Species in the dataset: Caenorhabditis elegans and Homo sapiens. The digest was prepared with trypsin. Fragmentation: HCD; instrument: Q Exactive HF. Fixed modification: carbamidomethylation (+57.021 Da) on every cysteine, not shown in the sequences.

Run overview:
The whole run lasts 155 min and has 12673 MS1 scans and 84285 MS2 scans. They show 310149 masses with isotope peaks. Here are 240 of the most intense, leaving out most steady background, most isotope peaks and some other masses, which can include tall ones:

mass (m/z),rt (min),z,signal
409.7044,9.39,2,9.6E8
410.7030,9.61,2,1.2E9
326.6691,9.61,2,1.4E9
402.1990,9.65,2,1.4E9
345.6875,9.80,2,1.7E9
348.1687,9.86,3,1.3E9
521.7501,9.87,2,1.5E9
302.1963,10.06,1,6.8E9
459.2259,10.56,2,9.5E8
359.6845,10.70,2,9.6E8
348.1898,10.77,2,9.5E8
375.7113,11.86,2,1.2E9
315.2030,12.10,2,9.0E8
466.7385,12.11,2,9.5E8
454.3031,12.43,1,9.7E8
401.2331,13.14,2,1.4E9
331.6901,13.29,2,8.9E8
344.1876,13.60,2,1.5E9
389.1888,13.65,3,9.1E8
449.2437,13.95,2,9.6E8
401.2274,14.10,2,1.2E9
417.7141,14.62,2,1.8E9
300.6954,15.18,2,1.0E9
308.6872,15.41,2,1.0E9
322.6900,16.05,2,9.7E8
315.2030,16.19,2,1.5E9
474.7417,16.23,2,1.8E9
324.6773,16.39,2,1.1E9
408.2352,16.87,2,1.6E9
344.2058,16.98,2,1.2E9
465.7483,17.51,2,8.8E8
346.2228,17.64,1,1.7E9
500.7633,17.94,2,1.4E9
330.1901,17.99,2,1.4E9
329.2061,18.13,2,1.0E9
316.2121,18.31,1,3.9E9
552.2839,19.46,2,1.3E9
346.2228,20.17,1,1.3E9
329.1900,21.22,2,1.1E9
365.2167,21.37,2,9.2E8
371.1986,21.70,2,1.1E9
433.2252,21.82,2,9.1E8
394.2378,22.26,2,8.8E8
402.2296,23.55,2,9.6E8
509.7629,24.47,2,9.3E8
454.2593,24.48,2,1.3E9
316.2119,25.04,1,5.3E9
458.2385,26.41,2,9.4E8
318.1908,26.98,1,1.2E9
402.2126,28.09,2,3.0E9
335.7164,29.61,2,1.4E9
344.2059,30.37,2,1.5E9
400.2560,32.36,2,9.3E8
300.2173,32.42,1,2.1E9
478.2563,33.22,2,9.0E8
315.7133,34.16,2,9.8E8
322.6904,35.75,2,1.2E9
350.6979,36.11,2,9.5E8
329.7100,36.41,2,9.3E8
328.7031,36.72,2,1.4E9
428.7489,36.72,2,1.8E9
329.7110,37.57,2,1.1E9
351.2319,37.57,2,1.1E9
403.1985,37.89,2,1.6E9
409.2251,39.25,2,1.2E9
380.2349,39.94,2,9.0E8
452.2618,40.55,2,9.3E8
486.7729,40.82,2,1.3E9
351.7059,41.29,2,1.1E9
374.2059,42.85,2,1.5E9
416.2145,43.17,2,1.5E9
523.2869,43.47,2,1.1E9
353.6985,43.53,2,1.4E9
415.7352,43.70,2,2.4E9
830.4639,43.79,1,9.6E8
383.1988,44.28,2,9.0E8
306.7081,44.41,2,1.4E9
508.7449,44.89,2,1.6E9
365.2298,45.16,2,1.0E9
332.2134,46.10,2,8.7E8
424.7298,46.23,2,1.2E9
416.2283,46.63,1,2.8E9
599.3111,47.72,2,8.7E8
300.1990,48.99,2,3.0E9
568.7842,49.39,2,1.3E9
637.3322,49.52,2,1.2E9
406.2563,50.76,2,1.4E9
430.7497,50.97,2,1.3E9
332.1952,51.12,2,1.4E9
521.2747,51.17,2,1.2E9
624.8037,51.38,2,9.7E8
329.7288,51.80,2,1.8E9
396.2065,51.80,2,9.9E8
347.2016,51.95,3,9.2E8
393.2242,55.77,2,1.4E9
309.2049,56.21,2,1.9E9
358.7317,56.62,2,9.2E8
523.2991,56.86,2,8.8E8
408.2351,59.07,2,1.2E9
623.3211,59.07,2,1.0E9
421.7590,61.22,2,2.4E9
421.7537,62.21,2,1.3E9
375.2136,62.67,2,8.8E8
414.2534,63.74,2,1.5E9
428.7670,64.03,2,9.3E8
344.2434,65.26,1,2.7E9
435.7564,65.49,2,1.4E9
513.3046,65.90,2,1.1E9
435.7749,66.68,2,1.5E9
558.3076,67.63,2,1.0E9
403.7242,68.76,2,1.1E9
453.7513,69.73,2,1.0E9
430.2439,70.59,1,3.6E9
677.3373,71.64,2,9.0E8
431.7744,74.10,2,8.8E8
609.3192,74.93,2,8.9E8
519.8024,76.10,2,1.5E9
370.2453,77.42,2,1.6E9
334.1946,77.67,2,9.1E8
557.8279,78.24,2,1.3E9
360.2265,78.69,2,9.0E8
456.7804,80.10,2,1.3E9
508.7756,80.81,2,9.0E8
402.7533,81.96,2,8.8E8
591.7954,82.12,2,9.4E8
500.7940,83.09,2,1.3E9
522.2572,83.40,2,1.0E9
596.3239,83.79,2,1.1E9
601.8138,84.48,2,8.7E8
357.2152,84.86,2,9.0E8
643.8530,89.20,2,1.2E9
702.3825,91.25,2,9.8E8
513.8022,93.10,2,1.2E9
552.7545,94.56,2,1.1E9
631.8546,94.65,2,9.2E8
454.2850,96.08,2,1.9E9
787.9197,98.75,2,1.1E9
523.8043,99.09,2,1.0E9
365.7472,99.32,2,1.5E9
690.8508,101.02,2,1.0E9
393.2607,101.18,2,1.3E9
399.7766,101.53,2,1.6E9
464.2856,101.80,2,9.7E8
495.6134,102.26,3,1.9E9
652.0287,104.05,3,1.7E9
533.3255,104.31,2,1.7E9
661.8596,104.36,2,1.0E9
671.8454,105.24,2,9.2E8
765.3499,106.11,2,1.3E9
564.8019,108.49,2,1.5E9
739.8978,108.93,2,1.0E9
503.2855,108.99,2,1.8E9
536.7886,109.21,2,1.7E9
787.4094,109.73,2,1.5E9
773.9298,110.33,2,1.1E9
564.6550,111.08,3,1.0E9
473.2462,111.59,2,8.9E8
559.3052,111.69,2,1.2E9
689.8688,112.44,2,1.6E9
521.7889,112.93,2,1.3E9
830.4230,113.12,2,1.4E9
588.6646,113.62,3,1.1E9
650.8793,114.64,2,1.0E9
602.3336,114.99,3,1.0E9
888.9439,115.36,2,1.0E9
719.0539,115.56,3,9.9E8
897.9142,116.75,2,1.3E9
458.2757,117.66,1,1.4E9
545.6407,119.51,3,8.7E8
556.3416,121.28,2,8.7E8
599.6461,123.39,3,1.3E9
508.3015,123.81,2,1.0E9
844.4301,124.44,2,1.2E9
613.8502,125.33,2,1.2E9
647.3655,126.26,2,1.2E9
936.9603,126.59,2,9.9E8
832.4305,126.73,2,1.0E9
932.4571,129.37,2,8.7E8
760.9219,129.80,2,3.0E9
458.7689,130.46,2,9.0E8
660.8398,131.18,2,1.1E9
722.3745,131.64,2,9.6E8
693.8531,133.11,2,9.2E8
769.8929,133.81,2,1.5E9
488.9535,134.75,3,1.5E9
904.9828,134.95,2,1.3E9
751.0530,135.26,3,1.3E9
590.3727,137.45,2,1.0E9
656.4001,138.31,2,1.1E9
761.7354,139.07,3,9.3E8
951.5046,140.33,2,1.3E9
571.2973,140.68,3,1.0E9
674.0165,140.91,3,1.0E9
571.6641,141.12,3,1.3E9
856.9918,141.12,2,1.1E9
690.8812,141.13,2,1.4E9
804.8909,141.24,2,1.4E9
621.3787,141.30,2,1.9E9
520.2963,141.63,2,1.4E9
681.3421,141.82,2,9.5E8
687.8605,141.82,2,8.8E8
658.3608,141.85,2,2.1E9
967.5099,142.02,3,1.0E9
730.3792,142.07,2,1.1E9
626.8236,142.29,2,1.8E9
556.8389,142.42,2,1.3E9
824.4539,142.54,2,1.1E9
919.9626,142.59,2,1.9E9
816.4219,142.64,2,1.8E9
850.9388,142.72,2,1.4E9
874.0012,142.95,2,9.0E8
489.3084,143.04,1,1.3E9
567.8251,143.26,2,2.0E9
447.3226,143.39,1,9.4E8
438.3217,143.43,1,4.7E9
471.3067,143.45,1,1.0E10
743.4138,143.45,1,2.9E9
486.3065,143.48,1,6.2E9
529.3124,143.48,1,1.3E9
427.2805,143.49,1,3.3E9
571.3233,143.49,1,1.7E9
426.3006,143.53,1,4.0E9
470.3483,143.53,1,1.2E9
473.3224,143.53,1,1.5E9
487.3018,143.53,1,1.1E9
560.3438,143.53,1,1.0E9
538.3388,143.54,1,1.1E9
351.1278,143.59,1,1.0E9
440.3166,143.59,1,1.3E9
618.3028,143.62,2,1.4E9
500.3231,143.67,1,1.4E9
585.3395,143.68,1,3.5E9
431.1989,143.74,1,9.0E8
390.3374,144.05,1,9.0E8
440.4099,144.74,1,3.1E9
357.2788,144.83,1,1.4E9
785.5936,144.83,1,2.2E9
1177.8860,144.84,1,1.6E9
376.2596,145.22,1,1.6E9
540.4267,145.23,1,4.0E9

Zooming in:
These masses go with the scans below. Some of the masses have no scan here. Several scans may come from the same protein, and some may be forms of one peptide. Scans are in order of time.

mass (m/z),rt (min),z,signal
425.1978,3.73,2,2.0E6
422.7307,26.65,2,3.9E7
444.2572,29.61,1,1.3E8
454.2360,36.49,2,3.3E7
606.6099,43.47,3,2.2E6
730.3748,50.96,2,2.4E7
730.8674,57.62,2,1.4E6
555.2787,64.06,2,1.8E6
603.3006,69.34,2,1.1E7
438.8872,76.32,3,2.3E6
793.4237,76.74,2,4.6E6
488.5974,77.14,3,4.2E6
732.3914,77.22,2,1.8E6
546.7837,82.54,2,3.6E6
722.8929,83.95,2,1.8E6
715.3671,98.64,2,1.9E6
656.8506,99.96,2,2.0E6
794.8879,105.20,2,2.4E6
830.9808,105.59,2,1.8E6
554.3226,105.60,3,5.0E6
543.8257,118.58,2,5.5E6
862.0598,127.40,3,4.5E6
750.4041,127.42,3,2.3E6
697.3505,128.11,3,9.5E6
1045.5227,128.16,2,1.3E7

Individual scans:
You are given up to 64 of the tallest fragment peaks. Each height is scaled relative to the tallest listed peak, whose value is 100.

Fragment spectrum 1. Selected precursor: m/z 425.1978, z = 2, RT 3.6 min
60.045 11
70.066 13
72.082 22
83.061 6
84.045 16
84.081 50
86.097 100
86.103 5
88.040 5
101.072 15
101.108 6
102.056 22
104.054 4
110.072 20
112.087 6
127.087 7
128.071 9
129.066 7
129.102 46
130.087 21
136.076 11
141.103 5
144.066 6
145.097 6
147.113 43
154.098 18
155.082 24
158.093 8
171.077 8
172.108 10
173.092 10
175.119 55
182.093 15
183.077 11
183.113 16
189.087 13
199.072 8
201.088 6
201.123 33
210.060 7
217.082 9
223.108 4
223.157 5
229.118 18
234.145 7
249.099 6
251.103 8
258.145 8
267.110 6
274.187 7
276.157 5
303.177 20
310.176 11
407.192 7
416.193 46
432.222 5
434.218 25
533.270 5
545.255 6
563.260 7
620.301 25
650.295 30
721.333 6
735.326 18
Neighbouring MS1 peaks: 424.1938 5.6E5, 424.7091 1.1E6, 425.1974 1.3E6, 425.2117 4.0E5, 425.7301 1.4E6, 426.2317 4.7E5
ID: QASECVR
Probability: 98%
Interpreted peaks: 60.045 [imm. S]; 72.082 [imm. V]; 84.045 [imm. E-18]; 101.072 [a1]; 102.056 [imm. E]; 112.087 [imm. R-17]; 158.093 [y1-17]; 172.108 [a2]; 175.119 [y1]; 182.093 [b2-18]; 183.077 [b2-17]; 274.187 [y2]; 416.193 [p-18(2+)]; 434.218 [y3]; 545.255 [y4-18]; 563.260 [y4]; 650.295 [y5]; 721.333 [y6]

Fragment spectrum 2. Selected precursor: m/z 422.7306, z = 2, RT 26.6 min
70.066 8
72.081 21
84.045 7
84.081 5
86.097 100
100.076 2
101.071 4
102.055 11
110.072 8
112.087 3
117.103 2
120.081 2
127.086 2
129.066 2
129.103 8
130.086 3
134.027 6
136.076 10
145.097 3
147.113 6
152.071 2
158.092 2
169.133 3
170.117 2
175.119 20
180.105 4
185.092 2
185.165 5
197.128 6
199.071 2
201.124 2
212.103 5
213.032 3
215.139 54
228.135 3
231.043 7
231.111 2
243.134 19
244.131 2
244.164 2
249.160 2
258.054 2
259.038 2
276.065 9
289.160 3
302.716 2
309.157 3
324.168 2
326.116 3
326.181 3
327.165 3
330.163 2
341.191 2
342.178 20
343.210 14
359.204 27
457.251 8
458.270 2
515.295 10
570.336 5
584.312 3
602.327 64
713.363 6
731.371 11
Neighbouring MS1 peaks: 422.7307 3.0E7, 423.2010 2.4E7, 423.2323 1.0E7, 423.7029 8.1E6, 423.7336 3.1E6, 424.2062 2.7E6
ID: IESKDPR
Probability: 65%
Interpreted peaks: 70.066 [imm. P]; 84.045 [imm. E-18]; 84.081 [imm. K-17]; 86.097 [imm. L/I]; 102.055 [imm. E]; 112.087 [imm. R-17]; 158.092 [y1-17]; 175.119 [y1]; 215.139 [a2]; 243.134 [b2]; 244.131 [int KD]; 327.165 [b6-17(2+)]; 330.163 [b3]; 515.295 [y4]; 584.312 [y5-18]; 602.327 [y5]; 713.363 [y6-18]; 731.371 [y6]

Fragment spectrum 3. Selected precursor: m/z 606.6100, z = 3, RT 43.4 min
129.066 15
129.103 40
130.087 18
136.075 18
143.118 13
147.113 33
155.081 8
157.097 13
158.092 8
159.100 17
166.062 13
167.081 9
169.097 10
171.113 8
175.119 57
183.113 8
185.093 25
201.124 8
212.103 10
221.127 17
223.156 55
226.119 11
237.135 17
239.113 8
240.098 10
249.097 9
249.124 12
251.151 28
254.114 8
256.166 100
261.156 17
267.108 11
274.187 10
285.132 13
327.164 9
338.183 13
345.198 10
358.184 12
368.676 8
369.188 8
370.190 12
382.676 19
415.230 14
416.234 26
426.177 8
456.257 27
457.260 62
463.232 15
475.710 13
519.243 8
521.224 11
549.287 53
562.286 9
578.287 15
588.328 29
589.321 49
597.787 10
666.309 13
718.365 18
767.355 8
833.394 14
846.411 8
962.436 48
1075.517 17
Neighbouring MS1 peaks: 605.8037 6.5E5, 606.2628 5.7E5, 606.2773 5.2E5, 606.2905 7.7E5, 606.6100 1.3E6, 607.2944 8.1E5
ID: VHFHDQADTTFEENK
Probability: 90%
Interpreted peaks: 129.103 [y1-18]; 130.087 [y1-17]; 147.113 [y1]; 237.135 [b2]; 261.156 [y2]; 382.676 [b6(2+)]; 475.710 [b8(2+)]; 519.243 [y4]; 666.309 [y5]; 767.355 [y6]

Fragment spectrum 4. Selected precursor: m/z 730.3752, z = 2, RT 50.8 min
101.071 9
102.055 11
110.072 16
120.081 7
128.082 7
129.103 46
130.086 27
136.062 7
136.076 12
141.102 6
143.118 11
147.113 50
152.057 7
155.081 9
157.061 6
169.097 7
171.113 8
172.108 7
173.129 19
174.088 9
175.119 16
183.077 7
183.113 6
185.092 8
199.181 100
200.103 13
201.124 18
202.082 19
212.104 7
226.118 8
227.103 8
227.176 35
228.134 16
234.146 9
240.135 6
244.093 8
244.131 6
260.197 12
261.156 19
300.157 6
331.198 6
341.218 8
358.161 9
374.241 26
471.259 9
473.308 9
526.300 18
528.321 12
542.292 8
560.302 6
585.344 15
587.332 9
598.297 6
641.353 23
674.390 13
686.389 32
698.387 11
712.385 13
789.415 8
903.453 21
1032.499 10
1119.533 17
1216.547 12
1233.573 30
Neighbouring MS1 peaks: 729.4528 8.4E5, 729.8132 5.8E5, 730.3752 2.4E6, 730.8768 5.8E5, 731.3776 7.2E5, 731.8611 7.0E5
ID: IINSENDSNVNLK
Probability: 99%
Interpreted peaks: 102.055 [imm. E]; 129.103 [y1-18]; 130.086 [y1-17]; 147.113 [y1]; 174.088 [int NS-28]; 199.181 [a2]; 202.082 [int NS]; 227.176 [b2]; 228.134 [int IN]; 244.093 [int EN]; 260.197 [y2]; 341.218 [b3]; 374.241 [y3]; 473.308 [y4]; 674.390 [y6]; 789.415 [y7]; 903.453 [y8]; 1032.499 [y9]; 1119.533 [y10]; 1216.547 [y11-17]; 1233.573 [y11]

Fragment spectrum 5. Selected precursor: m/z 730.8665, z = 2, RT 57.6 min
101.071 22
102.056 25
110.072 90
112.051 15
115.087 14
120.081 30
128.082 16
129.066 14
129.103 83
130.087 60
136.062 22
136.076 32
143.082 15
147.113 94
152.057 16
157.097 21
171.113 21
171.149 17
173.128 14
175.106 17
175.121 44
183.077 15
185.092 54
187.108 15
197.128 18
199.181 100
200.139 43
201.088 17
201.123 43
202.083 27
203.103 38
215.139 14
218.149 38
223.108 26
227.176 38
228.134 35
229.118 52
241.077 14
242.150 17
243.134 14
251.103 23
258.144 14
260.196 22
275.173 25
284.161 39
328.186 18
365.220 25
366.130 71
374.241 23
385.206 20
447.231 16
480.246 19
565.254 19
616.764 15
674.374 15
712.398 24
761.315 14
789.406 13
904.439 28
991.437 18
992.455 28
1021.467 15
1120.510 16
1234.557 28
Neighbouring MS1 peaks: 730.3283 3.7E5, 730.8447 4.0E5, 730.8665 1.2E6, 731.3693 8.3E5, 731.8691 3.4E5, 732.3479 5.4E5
Compared with scan 4, this peptide measures about 0.98 Da heavier. Shared peaks include that scan's b2, y1, y2, y3, y6 and y7. Moved by the same mass: scan 4's y8 to 904.439, y10 to 1120.510, y11 to 1234.557.
ID: IINSEN(deam)DSNVNLK
Probability: 98%
Interpreted peaks: 102.056 [imm. E]; 129.103 [y1-18]; 130.087 [y1-17]; 147.113 [y1]; 199.181 [a2]; 227.176 [b2]; 260.196 [y2]; 374.241 [y3]; 674.374 [y6]; 789.406 [y7]; 904.439 [y8]; 1120.510 [y10]; 1234.557 [y11]

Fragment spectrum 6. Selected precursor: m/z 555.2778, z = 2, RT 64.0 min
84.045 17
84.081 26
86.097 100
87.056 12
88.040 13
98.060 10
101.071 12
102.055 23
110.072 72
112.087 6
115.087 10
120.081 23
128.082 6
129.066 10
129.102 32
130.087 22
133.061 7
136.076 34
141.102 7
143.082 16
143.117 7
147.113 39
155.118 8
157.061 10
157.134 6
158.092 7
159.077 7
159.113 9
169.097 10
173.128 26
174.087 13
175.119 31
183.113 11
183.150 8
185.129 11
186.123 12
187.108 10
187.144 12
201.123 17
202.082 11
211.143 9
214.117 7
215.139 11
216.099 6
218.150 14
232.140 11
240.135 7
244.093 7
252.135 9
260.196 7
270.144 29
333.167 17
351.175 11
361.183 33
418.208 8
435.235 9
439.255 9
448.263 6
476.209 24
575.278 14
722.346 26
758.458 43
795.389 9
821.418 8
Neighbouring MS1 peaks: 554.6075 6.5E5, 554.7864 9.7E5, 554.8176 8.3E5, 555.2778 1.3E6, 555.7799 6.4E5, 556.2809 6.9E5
ID: NSLENEYLK
Probability: 98%
Interpreted peaks: 84.045 [imm. E-18]; 84.081 [imm. K-17]; 86.097 [imm. L/I]; 87.056 [a1]; 102.055 [imm. E]; 129.102 [y1-18]; 130.087 [y1-17]; 136.076 [imm. Y]; 147.113 [y1]; 174.087 [a2]; 202.082 [b2]; 260.196 [y2]; 795.389 [y6]

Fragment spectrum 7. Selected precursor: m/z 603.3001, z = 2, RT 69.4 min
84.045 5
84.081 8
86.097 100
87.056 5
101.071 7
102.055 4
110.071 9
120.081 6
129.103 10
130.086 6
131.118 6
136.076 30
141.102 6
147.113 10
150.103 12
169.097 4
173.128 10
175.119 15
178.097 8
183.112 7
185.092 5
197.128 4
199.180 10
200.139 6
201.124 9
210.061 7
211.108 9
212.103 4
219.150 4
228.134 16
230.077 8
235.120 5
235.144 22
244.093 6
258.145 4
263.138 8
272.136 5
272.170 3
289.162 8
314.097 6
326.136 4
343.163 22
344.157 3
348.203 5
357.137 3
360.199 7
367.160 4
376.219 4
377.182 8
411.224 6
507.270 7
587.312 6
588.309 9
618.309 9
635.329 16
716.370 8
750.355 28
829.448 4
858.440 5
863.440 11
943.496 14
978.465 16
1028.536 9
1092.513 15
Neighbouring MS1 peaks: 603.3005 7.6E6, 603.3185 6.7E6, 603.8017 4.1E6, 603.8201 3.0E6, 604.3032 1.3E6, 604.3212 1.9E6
ID: INDIDQFANR
Probability: 99%
Interpreted peaks: 84.045 [imm. Q-17]; 86.097 [imm. L/I]; 87.056 [imm. N]; 101.071 [imm. Q]; 120.081 [imm. F]; 175.119 [y1]; 200.139 [a2]; 211.108 [b2-17]; 228.134 [b2]; 230.077 [int ND]; 244.093 [int DQ]; 272.136 [y2-17]; 289.162 [y2]; 326.136 [b3-17]; 343.163 [b3]; 360.199 [y3]; 507.270 [y4]; 618.309 [y5-17]; 635.329 [y5]; 750.355 [y6]; 863.440 [y7]; 978.465 [y8]; 1092.513 [y9]

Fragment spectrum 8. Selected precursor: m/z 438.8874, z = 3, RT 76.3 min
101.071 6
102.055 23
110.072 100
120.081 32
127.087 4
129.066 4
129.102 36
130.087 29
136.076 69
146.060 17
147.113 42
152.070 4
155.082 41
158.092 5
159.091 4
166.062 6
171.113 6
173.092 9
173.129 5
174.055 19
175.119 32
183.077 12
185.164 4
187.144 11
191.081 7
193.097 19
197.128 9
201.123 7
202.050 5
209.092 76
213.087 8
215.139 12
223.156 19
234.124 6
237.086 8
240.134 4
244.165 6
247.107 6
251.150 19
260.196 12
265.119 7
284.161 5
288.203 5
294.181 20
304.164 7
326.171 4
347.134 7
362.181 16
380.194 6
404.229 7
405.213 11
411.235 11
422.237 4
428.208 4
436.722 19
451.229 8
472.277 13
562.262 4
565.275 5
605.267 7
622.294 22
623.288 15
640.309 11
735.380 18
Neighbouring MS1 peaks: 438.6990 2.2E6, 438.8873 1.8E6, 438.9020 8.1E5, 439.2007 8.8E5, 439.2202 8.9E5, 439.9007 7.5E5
ID: EAEIHLGNFER
Probability: 99%
Interpreted peaks: 102.055 [a1]; 110.072 [imm. H]; 120.081 [imm. F]; 158.092 [y1-17]; 173.092 [a2]; 175.119 [y1]; 183.077 [b2-18]; 304.164 [y2]; 362.181 [int EIH-18]; 380.194 [int EIH]; 428.208 [y7-17(2+)]; 436.722 [y7(2+)]; 451.229 [y3]; 562.262 [b5-18]; 565.275 [y4]; 605.267 [y5-17]; 622.294 [y5]; 735.380 [y6]

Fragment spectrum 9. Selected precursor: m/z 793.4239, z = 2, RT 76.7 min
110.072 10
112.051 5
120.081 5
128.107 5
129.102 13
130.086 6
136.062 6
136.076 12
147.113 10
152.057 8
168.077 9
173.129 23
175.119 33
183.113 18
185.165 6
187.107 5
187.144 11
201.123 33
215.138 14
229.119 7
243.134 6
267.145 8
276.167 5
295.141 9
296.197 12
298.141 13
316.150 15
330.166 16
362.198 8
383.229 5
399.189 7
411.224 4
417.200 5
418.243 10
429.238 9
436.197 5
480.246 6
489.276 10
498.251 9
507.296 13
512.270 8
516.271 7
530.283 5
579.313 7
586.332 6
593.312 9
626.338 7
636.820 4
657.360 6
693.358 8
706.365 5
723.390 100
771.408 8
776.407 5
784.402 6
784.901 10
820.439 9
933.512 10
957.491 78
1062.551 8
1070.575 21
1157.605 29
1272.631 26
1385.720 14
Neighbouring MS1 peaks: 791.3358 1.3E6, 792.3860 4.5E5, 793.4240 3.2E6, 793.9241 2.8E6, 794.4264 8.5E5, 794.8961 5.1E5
ID: VLSSHELYAPSINR
Probability: 95%
Interpreted peaks: 110.072 [imm. H]; 136.076 [imm. Y]; 175.119 [y1]; 185.165 [a2]; 489.276 [y4]; 586.332 [y5]; 657.360 [y6]; 706.365 [b13(2+)]; 784.402 [p-18(2+)]; 784.901 [p-17(2+)]; 820.439 [y7]; 933.512 [y8]; 1062.551 [y9]

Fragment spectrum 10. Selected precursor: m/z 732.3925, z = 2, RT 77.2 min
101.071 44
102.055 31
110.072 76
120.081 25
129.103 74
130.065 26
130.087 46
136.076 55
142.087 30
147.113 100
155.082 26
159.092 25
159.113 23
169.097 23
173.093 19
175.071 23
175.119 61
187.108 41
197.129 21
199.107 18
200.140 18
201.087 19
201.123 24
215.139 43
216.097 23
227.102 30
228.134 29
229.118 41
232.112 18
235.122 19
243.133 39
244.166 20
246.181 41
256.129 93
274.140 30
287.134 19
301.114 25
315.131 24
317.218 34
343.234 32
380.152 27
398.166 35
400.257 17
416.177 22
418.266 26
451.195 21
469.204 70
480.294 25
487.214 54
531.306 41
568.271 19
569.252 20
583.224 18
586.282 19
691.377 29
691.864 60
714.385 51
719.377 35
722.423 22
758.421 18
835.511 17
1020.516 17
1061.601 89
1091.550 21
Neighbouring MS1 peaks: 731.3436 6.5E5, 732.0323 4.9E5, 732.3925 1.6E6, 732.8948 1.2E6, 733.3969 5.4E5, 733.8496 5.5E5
ID: SSVEPEILEHPVK
Probability: 99%
Interpreted peaks: 102.055 [imm. E]; 110.072 [imm. H]; 129.103 [y1-18]; 130.087 [y1-17]; 147.113 [y1]; 175.071 [b2]; 246.181 [y2]; 256.129 [b3-18]; 274.140 [b3]; 343.234 [y3]; 480.294 [y4]; 531.306 [y9(2+)]; 719.377 [int PEILEH]; 722.423 [y6]; 835.511 [y7]; 1061.601 [y9]

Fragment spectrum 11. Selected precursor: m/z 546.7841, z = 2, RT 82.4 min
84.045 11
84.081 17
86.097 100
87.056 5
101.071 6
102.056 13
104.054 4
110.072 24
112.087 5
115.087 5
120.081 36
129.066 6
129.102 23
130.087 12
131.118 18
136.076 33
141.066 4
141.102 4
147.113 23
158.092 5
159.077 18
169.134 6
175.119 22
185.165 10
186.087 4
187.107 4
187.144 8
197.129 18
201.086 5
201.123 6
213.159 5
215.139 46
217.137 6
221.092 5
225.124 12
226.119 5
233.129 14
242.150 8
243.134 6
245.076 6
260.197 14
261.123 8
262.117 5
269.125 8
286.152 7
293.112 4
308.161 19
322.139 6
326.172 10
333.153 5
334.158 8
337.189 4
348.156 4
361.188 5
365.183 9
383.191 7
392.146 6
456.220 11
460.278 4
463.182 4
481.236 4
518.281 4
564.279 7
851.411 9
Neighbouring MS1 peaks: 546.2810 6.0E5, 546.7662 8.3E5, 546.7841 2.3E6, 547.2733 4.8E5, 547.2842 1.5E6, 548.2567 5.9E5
ID: LQDEFAELK
Probability: 95%
Interpreted peaks: 84.045 [imm. E-18]; 84.081 [imm. K-17]; 86.097 [imm. L/I]; 101.071 [imm. Q]; 102.056 [imm. E]; 120.081 [imm. F]; 129.102 [y1-18]; 130.087 [y1-17]; 147.113 [y1]; 225.124 [b2-17]; 242.150 [b2]; 260.197 [y2]; 348.156 [int EFA]; 392.146 [int DEF]; 460.278 [y4]; 463.182 [int DEFA]; 481.236 [y8-18(2+)]; 851.411 [y7]

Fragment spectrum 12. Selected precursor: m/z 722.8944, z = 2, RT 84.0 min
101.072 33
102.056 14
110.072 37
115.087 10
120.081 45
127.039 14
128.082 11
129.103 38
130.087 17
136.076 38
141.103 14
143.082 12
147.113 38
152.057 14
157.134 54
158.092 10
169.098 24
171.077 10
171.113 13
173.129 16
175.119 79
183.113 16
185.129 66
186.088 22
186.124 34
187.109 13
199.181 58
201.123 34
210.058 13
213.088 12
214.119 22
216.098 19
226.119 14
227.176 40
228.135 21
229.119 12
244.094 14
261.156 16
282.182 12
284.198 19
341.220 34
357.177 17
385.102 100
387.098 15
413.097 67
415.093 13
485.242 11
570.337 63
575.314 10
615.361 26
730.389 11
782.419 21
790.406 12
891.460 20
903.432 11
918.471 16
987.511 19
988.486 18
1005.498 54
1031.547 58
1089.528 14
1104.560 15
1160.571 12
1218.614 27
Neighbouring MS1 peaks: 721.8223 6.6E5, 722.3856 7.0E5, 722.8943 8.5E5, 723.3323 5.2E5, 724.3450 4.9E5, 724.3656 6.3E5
ID: LLNVNTNTSEALR
Probability: 99%
Interpreted peaks: 102.056 [imm. E]; 158.092 [y1-17]; 175.119 [y1]; 199.181 [a2]; 227.176 [b2]; 341.220 [b3]; 575.314 [y5]; 790.406 [y7]; 891.460 [y8]; 1005.498 [y9]; 1104.560 [y10]; 1218.614 [y11]

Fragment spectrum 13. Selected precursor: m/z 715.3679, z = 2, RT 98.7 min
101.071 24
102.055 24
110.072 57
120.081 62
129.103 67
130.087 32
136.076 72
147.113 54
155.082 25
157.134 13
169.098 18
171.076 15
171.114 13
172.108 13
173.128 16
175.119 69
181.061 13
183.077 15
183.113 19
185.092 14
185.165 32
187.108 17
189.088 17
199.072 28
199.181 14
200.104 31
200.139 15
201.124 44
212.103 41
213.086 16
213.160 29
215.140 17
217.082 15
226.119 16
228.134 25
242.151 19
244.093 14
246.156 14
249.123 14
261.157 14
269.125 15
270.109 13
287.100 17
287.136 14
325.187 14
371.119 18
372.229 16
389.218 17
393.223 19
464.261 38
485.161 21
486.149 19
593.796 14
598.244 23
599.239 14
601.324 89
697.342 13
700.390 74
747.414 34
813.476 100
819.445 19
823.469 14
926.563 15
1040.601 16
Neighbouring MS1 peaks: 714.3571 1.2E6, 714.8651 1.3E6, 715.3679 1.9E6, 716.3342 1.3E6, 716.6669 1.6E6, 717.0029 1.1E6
ID: ESGDNILVHAFAR at M+1
Probability: 99%
Interpreted peaks: 102.055 [a1]; 110.072 [imm. H]; 120.081 [imm. F]; 175.119 [y1]; 185.165 [int LV-28]; 189.088 [a2]; 199.072 [b2-18]; 200.139 [int NI-28]; 213.160 [int LV]; 217.082 [b2]; 228.134 [int NI]; 246.156 [y2]; 287.100 [int GDN]; 371.119 [b4-18]; 393.223 [y3]; 464.261 [y4]; 485.161 [b5-18]; 486.149 [b5-17]; 598.244 [b6-18]; 599.239 [b6-17]; 601.324 [y5]; 700.390 [y6]; 813.476 [y7]; 926.563 [y8]; 1040.601 [y9]

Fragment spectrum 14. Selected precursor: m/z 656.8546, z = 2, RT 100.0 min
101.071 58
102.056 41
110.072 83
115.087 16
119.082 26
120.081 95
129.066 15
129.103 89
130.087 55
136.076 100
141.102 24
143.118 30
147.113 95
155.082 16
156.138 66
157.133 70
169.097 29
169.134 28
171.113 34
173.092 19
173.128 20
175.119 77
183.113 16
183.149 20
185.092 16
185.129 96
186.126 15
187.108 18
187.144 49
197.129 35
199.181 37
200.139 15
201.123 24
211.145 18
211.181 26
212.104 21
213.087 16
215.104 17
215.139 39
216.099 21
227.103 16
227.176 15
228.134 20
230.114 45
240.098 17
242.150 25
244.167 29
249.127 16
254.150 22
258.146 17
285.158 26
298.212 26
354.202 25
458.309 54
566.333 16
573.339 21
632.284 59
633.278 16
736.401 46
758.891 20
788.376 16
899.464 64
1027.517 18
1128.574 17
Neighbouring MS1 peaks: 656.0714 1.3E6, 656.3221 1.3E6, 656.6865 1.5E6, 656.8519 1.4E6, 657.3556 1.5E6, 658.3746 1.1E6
ID: IATQYYDGLIR
Probability: 90%
Interpreted peaks: 101.071 [imm. Q]; 136.076 [imm. Y]; 157.133 [a2]; 175.119 [y1]; 185.129 [b2]; 458.309 [y4]; 573.339 [y5]; 736.401 [y6]; 899.464 [y7]; 1027.517 [y8]; 1128.574 [y9]

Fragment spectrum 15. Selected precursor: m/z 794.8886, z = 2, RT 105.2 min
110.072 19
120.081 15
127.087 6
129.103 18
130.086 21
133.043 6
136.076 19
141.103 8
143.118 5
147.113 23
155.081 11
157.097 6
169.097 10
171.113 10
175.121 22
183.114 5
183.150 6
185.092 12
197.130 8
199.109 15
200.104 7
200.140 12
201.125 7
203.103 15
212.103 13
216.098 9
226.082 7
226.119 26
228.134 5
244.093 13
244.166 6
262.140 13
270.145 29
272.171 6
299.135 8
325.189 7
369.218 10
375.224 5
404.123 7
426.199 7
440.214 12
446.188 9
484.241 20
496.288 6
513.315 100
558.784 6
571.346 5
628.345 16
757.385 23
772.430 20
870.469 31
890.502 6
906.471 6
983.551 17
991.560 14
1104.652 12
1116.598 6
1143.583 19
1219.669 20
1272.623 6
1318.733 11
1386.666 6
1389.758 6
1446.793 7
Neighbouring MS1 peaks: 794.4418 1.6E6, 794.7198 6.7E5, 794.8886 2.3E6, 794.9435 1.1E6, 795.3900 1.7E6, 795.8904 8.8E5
ID: TTNECLLEDPLQR
Probability: 99%
Interpreted peaks: 133.043 [imm. C(cam)]; 175.121 [y1]; 185.092 [b2-18]; 203.103 [b2]; 299.135 [b3-18]; 404.123 [int NEC]; 446.188 [b4]; 496.288 [y4-17]; 513.315 [y4]; 628.345 [y5]; 757.385 [y6]; 870.469 [y7]; 983.551 [y8]; 1143.583 [y9]; 1272.623 [y10]; 1386.666 [y11]

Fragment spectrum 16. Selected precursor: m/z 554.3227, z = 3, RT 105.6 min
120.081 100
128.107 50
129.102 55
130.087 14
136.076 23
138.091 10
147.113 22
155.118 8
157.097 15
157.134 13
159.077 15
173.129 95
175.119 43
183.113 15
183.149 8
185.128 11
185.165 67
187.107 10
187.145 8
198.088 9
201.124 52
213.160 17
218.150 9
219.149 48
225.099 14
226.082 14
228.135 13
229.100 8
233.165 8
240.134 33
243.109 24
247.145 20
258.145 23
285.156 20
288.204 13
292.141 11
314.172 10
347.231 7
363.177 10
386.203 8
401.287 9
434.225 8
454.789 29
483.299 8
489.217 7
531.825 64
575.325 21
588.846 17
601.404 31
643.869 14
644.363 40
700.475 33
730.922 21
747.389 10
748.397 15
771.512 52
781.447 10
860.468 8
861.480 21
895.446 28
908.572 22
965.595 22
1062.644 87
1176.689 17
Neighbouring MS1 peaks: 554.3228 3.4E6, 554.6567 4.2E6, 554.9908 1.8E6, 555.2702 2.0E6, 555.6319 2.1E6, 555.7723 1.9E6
ID: VTGVQNPGHAVSILLR
Probability: 99%
Interpreted peaks: 129.102 [int GV-28]; 157.097 [int GV]; 159.077 [int TG]; 173.129 [a2]; 175.119 [y1]; 183.113 [b2-18]; 187.107 [int VS]; 201.124 [b2]; 228.135 [int VQ]; 240.134 [b3-18]; 243.109 [int QN]; 258.145 [b3]; 285.156 [int GVQ]; 288.204 [y2]; 292.141 [int PGH]; 363.177 [int PGHA]; 386.203 [int TGVQ]; 401.287 [y3]; 454.789 [y8(2+)]; 483.299 [y9(2+)]; 531.825 [y10(2+)]; 588.846 [y11(2+)]; 601.404 [y5]; 643.869 [y12-18(2+)]; 644.363 [y12-17(2+)]; 700.475 [y6]; 730.922 [y14(2+)]; 771.512 [y7]; 781.447 [y15(2+)]; 908.572 [y8]; 965.595 [y9]; 1062.644 [y10]; 1176.689 [y11]

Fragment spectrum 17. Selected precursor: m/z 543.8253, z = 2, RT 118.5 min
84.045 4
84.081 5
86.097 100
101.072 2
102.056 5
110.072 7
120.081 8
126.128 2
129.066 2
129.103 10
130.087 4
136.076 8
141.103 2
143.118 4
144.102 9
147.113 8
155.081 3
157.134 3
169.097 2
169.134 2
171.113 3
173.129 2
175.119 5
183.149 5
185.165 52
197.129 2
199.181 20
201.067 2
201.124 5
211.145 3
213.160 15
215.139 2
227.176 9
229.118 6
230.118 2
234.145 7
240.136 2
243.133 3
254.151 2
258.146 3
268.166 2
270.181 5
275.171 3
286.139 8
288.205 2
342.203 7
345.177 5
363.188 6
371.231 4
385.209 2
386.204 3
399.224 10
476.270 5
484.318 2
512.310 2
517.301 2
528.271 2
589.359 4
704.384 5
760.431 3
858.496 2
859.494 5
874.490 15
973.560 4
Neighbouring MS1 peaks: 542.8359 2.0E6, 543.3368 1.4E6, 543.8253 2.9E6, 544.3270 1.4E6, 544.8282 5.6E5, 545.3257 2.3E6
ID: IVGIDLIESK
Probability: 99%
Interpreted peaks: 84.045 [imm. E-18]; 84.081 [imm. K-17]; 86.097 [imm. L/I]; 102.056 [imm. E]; 129.103 [y1-18]; 130.087 [y1-17]; 143.118 [int GI-28]; 147.113 [y1]; 171.113 [int GI]; 185.165 [a2]; 199.181 [int LI-28]; 201.124 [int ID-28]; 213.160 [b2]; 215.139 [int IE-28]; 227.176 [int LI]; 229.118 [int ID]; 234.145 [y2]; 243.133 [int IE]; 270.181 [b3]; 286.139 [int GID]; 342.203 [int IDL]; 345.177 [y3-18]; 363.188 [y3]; 385.209 [int VGID]; 399.224 [int GIDL]; 476.270 [y4]; 589.359 [y5]; 704.384 [y6]; 874.490 [y8]; 973.560 [y9]

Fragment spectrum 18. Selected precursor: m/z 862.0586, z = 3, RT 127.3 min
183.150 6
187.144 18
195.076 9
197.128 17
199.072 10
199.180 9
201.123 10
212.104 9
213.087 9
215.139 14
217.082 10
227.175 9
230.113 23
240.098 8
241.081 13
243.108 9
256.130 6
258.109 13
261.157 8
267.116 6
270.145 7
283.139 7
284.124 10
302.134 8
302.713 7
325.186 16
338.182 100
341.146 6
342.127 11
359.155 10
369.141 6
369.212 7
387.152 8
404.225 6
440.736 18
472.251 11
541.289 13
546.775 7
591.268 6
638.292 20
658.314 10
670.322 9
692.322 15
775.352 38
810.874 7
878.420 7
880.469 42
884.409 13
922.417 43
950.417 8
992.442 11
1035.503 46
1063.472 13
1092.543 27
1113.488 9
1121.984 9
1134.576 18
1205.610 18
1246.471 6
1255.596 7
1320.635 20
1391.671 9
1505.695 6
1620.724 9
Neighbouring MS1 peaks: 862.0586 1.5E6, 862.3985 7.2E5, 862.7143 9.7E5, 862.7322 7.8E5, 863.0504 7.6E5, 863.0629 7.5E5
ID: ITQEESEFDNADAVLFHNADYR
Probability: 99%
Interpreted peaks: 187.144 [a2]; 197.128 [b2-18]; 199.072 [int ES-18]; 212.104 [int TQ-18]; 215.139 [b2]; 217.082 [int ES]; 230.113 [int TQ]; 240.098 [int QE-18]; 258.109 [int QE]; 325.186 [b3-18]; 338.182 [y2]; 341.146 [int TQE-18]; 359.155 [int TQE]; 369.141 [int QEE-18]; 387.152 [int QEE]; 638.292 [y5]; 775.352 [y6]; 810.874 [y14(2+)]; 884.409 [y15(2+)]; 922.417 [y7]; 992.442 [y17(2+)]; 1035.503 [y8]; 1134.576 [y9]; 1205.610 [y10]; 1320.635 [y11]; 1391.671 [y12]; 1620.724 [y14]

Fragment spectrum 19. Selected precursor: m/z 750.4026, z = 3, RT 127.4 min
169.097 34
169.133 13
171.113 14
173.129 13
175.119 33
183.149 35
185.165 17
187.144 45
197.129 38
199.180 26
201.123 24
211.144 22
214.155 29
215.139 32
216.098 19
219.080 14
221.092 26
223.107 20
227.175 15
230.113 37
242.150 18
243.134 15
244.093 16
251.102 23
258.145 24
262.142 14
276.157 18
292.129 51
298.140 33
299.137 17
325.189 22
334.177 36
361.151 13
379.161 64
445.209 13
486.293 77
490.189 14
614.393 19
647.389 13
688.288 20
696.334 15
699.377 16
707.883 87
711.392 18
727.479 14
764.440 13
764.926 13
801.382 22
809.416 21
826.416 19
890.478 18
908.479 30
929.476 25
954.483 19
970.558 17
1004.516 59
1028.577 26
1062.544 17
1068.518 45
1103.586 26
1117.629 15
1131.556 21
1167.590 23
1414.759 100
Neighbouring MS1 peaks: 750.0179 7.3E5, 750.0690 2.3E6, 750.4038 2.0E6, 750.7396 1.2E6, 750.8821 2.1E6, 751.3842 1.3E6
ID: ITQSYQIPAEFNELKPIEK at M+1
Probability: 99%
Interpreted peaks: 187.144 [a2]; 197.129 [b2-18]; 215.139 [b2]; 258.145 [y2-18]; 276.157 [y2]; 298.140 [int PAE]; 325.189 [b3-18]; 361.151 [int QSY-18]; 379.161 [int QSY]; 445.209 [int PAEF]; 486.293 [y4]; 614.393 [y5]; 699.377 [y12-17(2+)]; 707.883 [y12(2+)]; 727.479 [y6]; 970.558 [y8]; 1117.629 [y9]; 1131.556 [b10]; 1414.759 [y12]

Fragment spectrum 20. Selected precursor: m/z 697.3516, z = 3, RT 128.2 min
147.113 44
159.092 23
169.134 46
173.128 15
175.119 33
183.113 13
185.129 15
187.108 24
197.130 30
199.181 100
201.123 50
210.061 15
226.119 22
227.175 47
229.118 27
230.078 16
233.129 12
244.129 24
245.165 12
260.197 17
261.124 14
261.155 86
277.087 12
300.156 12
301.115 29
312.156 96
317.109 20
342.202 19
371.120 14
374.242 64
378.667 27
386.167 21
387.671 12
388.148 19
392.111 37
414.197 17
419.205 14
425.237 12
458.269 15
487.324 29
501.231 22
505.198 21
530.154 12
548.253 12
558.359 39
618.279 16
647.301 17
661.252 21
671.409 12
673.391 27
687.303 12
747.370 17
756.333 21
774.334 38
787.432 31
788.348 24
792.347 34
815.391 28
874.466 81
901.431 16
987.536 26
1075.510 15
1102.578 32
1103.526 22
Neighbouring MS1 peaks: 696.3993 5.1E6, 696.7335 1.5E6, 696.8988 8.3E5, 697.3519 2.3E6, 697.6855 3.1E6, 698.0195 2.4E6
ID: ILDEM(ox)SSPVDLSNDALLNK
Probability: 99%
Interpreted peaks: 147.113 [y1]; 169.134 [int PV-28]; 173.128 [int LS-28]; 183.113 [int LS-18]; 185.129 [int AL]; 197.130 [int PV]; 199.181 [a2]; 201.123 [int LS]; 227.175 [b2]; 229.118 [int LD]; 230.078 [int ND]; 244.129 [y2-17]; 261.155 [y2]; 277.087 [int EM(ox)]; 300.156 [int DAL]; 301.115 [int NDA]; 312.156 [int PVD]; 317.109 [int SND]; 342.202 [b3]; 374.242 [y3]; 388.148 [int SNDA]; 392.111 [int DEM(ox)]; 414.197 [int NDAL]; 425.237 [int PVDL]; 487.324 [y4]; 505.198 [int LDEM(ox)]; 558.359 [y5]; 618.279 [b5]; 673.391 [y6]; 687.303 [b6-18]; 774.334 [b7-18]; 787.432 [y7]; 792.347 [b7]; 874.466 [y8]; 987.536 [y9]; 1102.578 [y10]

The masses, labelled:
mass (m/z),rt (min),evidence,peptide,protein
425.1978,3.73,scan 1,QASECVR,cct-4
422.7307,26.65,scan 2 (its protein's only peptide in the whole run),IESKDPR (uncertain),"FKTN, if the peptide is right (rests on one peptide)"
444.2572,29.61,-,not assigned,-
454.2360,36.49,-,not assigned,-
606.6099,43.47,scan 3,VHFHDQADTTFEENK,let-413
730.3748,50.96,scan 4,IINSENDSNVNLK,cct-4
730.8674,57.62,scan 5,IINSEN(deam)DSNVNLK,cct-4
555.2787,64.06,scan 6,NSLENEYLK,mtrr-1
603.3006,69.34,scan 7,INDIDQFANR,pah-1
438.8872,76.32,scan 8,EAEIHLGNFER,let-413
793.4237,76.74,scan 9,VLSSHELYAPSINR,pde-6
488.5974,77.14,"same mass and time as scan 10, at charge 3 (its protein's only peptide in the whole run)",SSVEPEILEHPVK,sec-16a.2 (rests on one peptide)
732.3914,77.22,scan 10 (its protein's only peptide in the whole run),SSVEPEILEHPVK,sec-16a.2 (rests on one peptide)
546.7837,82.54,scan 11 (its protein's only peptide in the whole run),LQDEFAELK,G-patch domain-containing protein (Q22142) (rests on one peptide)
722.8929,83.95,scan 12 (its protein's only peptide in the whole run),LLNVNTNTSEALR,GPI inositol-deacylase (G5ECN2) (rests on one peptide)
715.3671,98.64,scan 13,ESGDNILVHAFAR at M+1,NADAR domain-containing protein (Q0G828)
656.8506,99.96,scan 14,IATQYYDGLIR,pde-6
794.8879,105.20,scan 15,TTNECLLEDPLQR,txdc-15
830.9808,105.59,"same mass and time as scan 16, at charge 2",VTGVQNPGHAVSILLR,cct-4
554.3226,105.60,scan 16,VTGVQNPGHAVSILLR,cct-4
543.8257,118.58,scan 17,IVGIDLIESK,adh-5
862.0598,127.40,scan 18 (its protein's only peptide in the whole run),ITQEESEFDNADAVLFHNADYR,fut-6 (rests on one peptide)
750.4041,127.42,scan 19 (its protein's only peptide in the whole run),ITQSYQIPAEFNELKPIEK at M+1,sec-16a.2 (rests on one peptide)
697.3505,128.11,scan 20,ILDEM(ox)SSPVDLSNDALLNK,cct-4
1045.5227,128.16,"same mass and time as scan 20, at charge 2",ILDEM(ox)SSPVDLSNDALLNK,cct-4

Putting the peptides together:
- Scans 1, 4, 5, 16 and 20: 4 peptides of T-complex protein 1 subunit delta (cct-4, P47208). These scans cover residues 146-164, 193-205, 376-391 and 521-527 of its 540 residues.
- Scans 3 and 8: 2 peptides of Protein Scribble homolog let-413 (let-413, O61967). These scans cover residues 447-472 of its 699 residues.
- Scans 9 and 14: 2 peptides of Probable 3',5'-cyclic phosphodiesterase pde-6 (pde-6, Q9N2V9). These scans cover residues 371-384 and 391-401 of its 760 residues.
- Scans 10 and 19: 2 peptides of Protein transport protein sec16 (sec-16a.2, H2KZQ8). These scans cover residues 342-354 and 729-747 of its 1632 residues.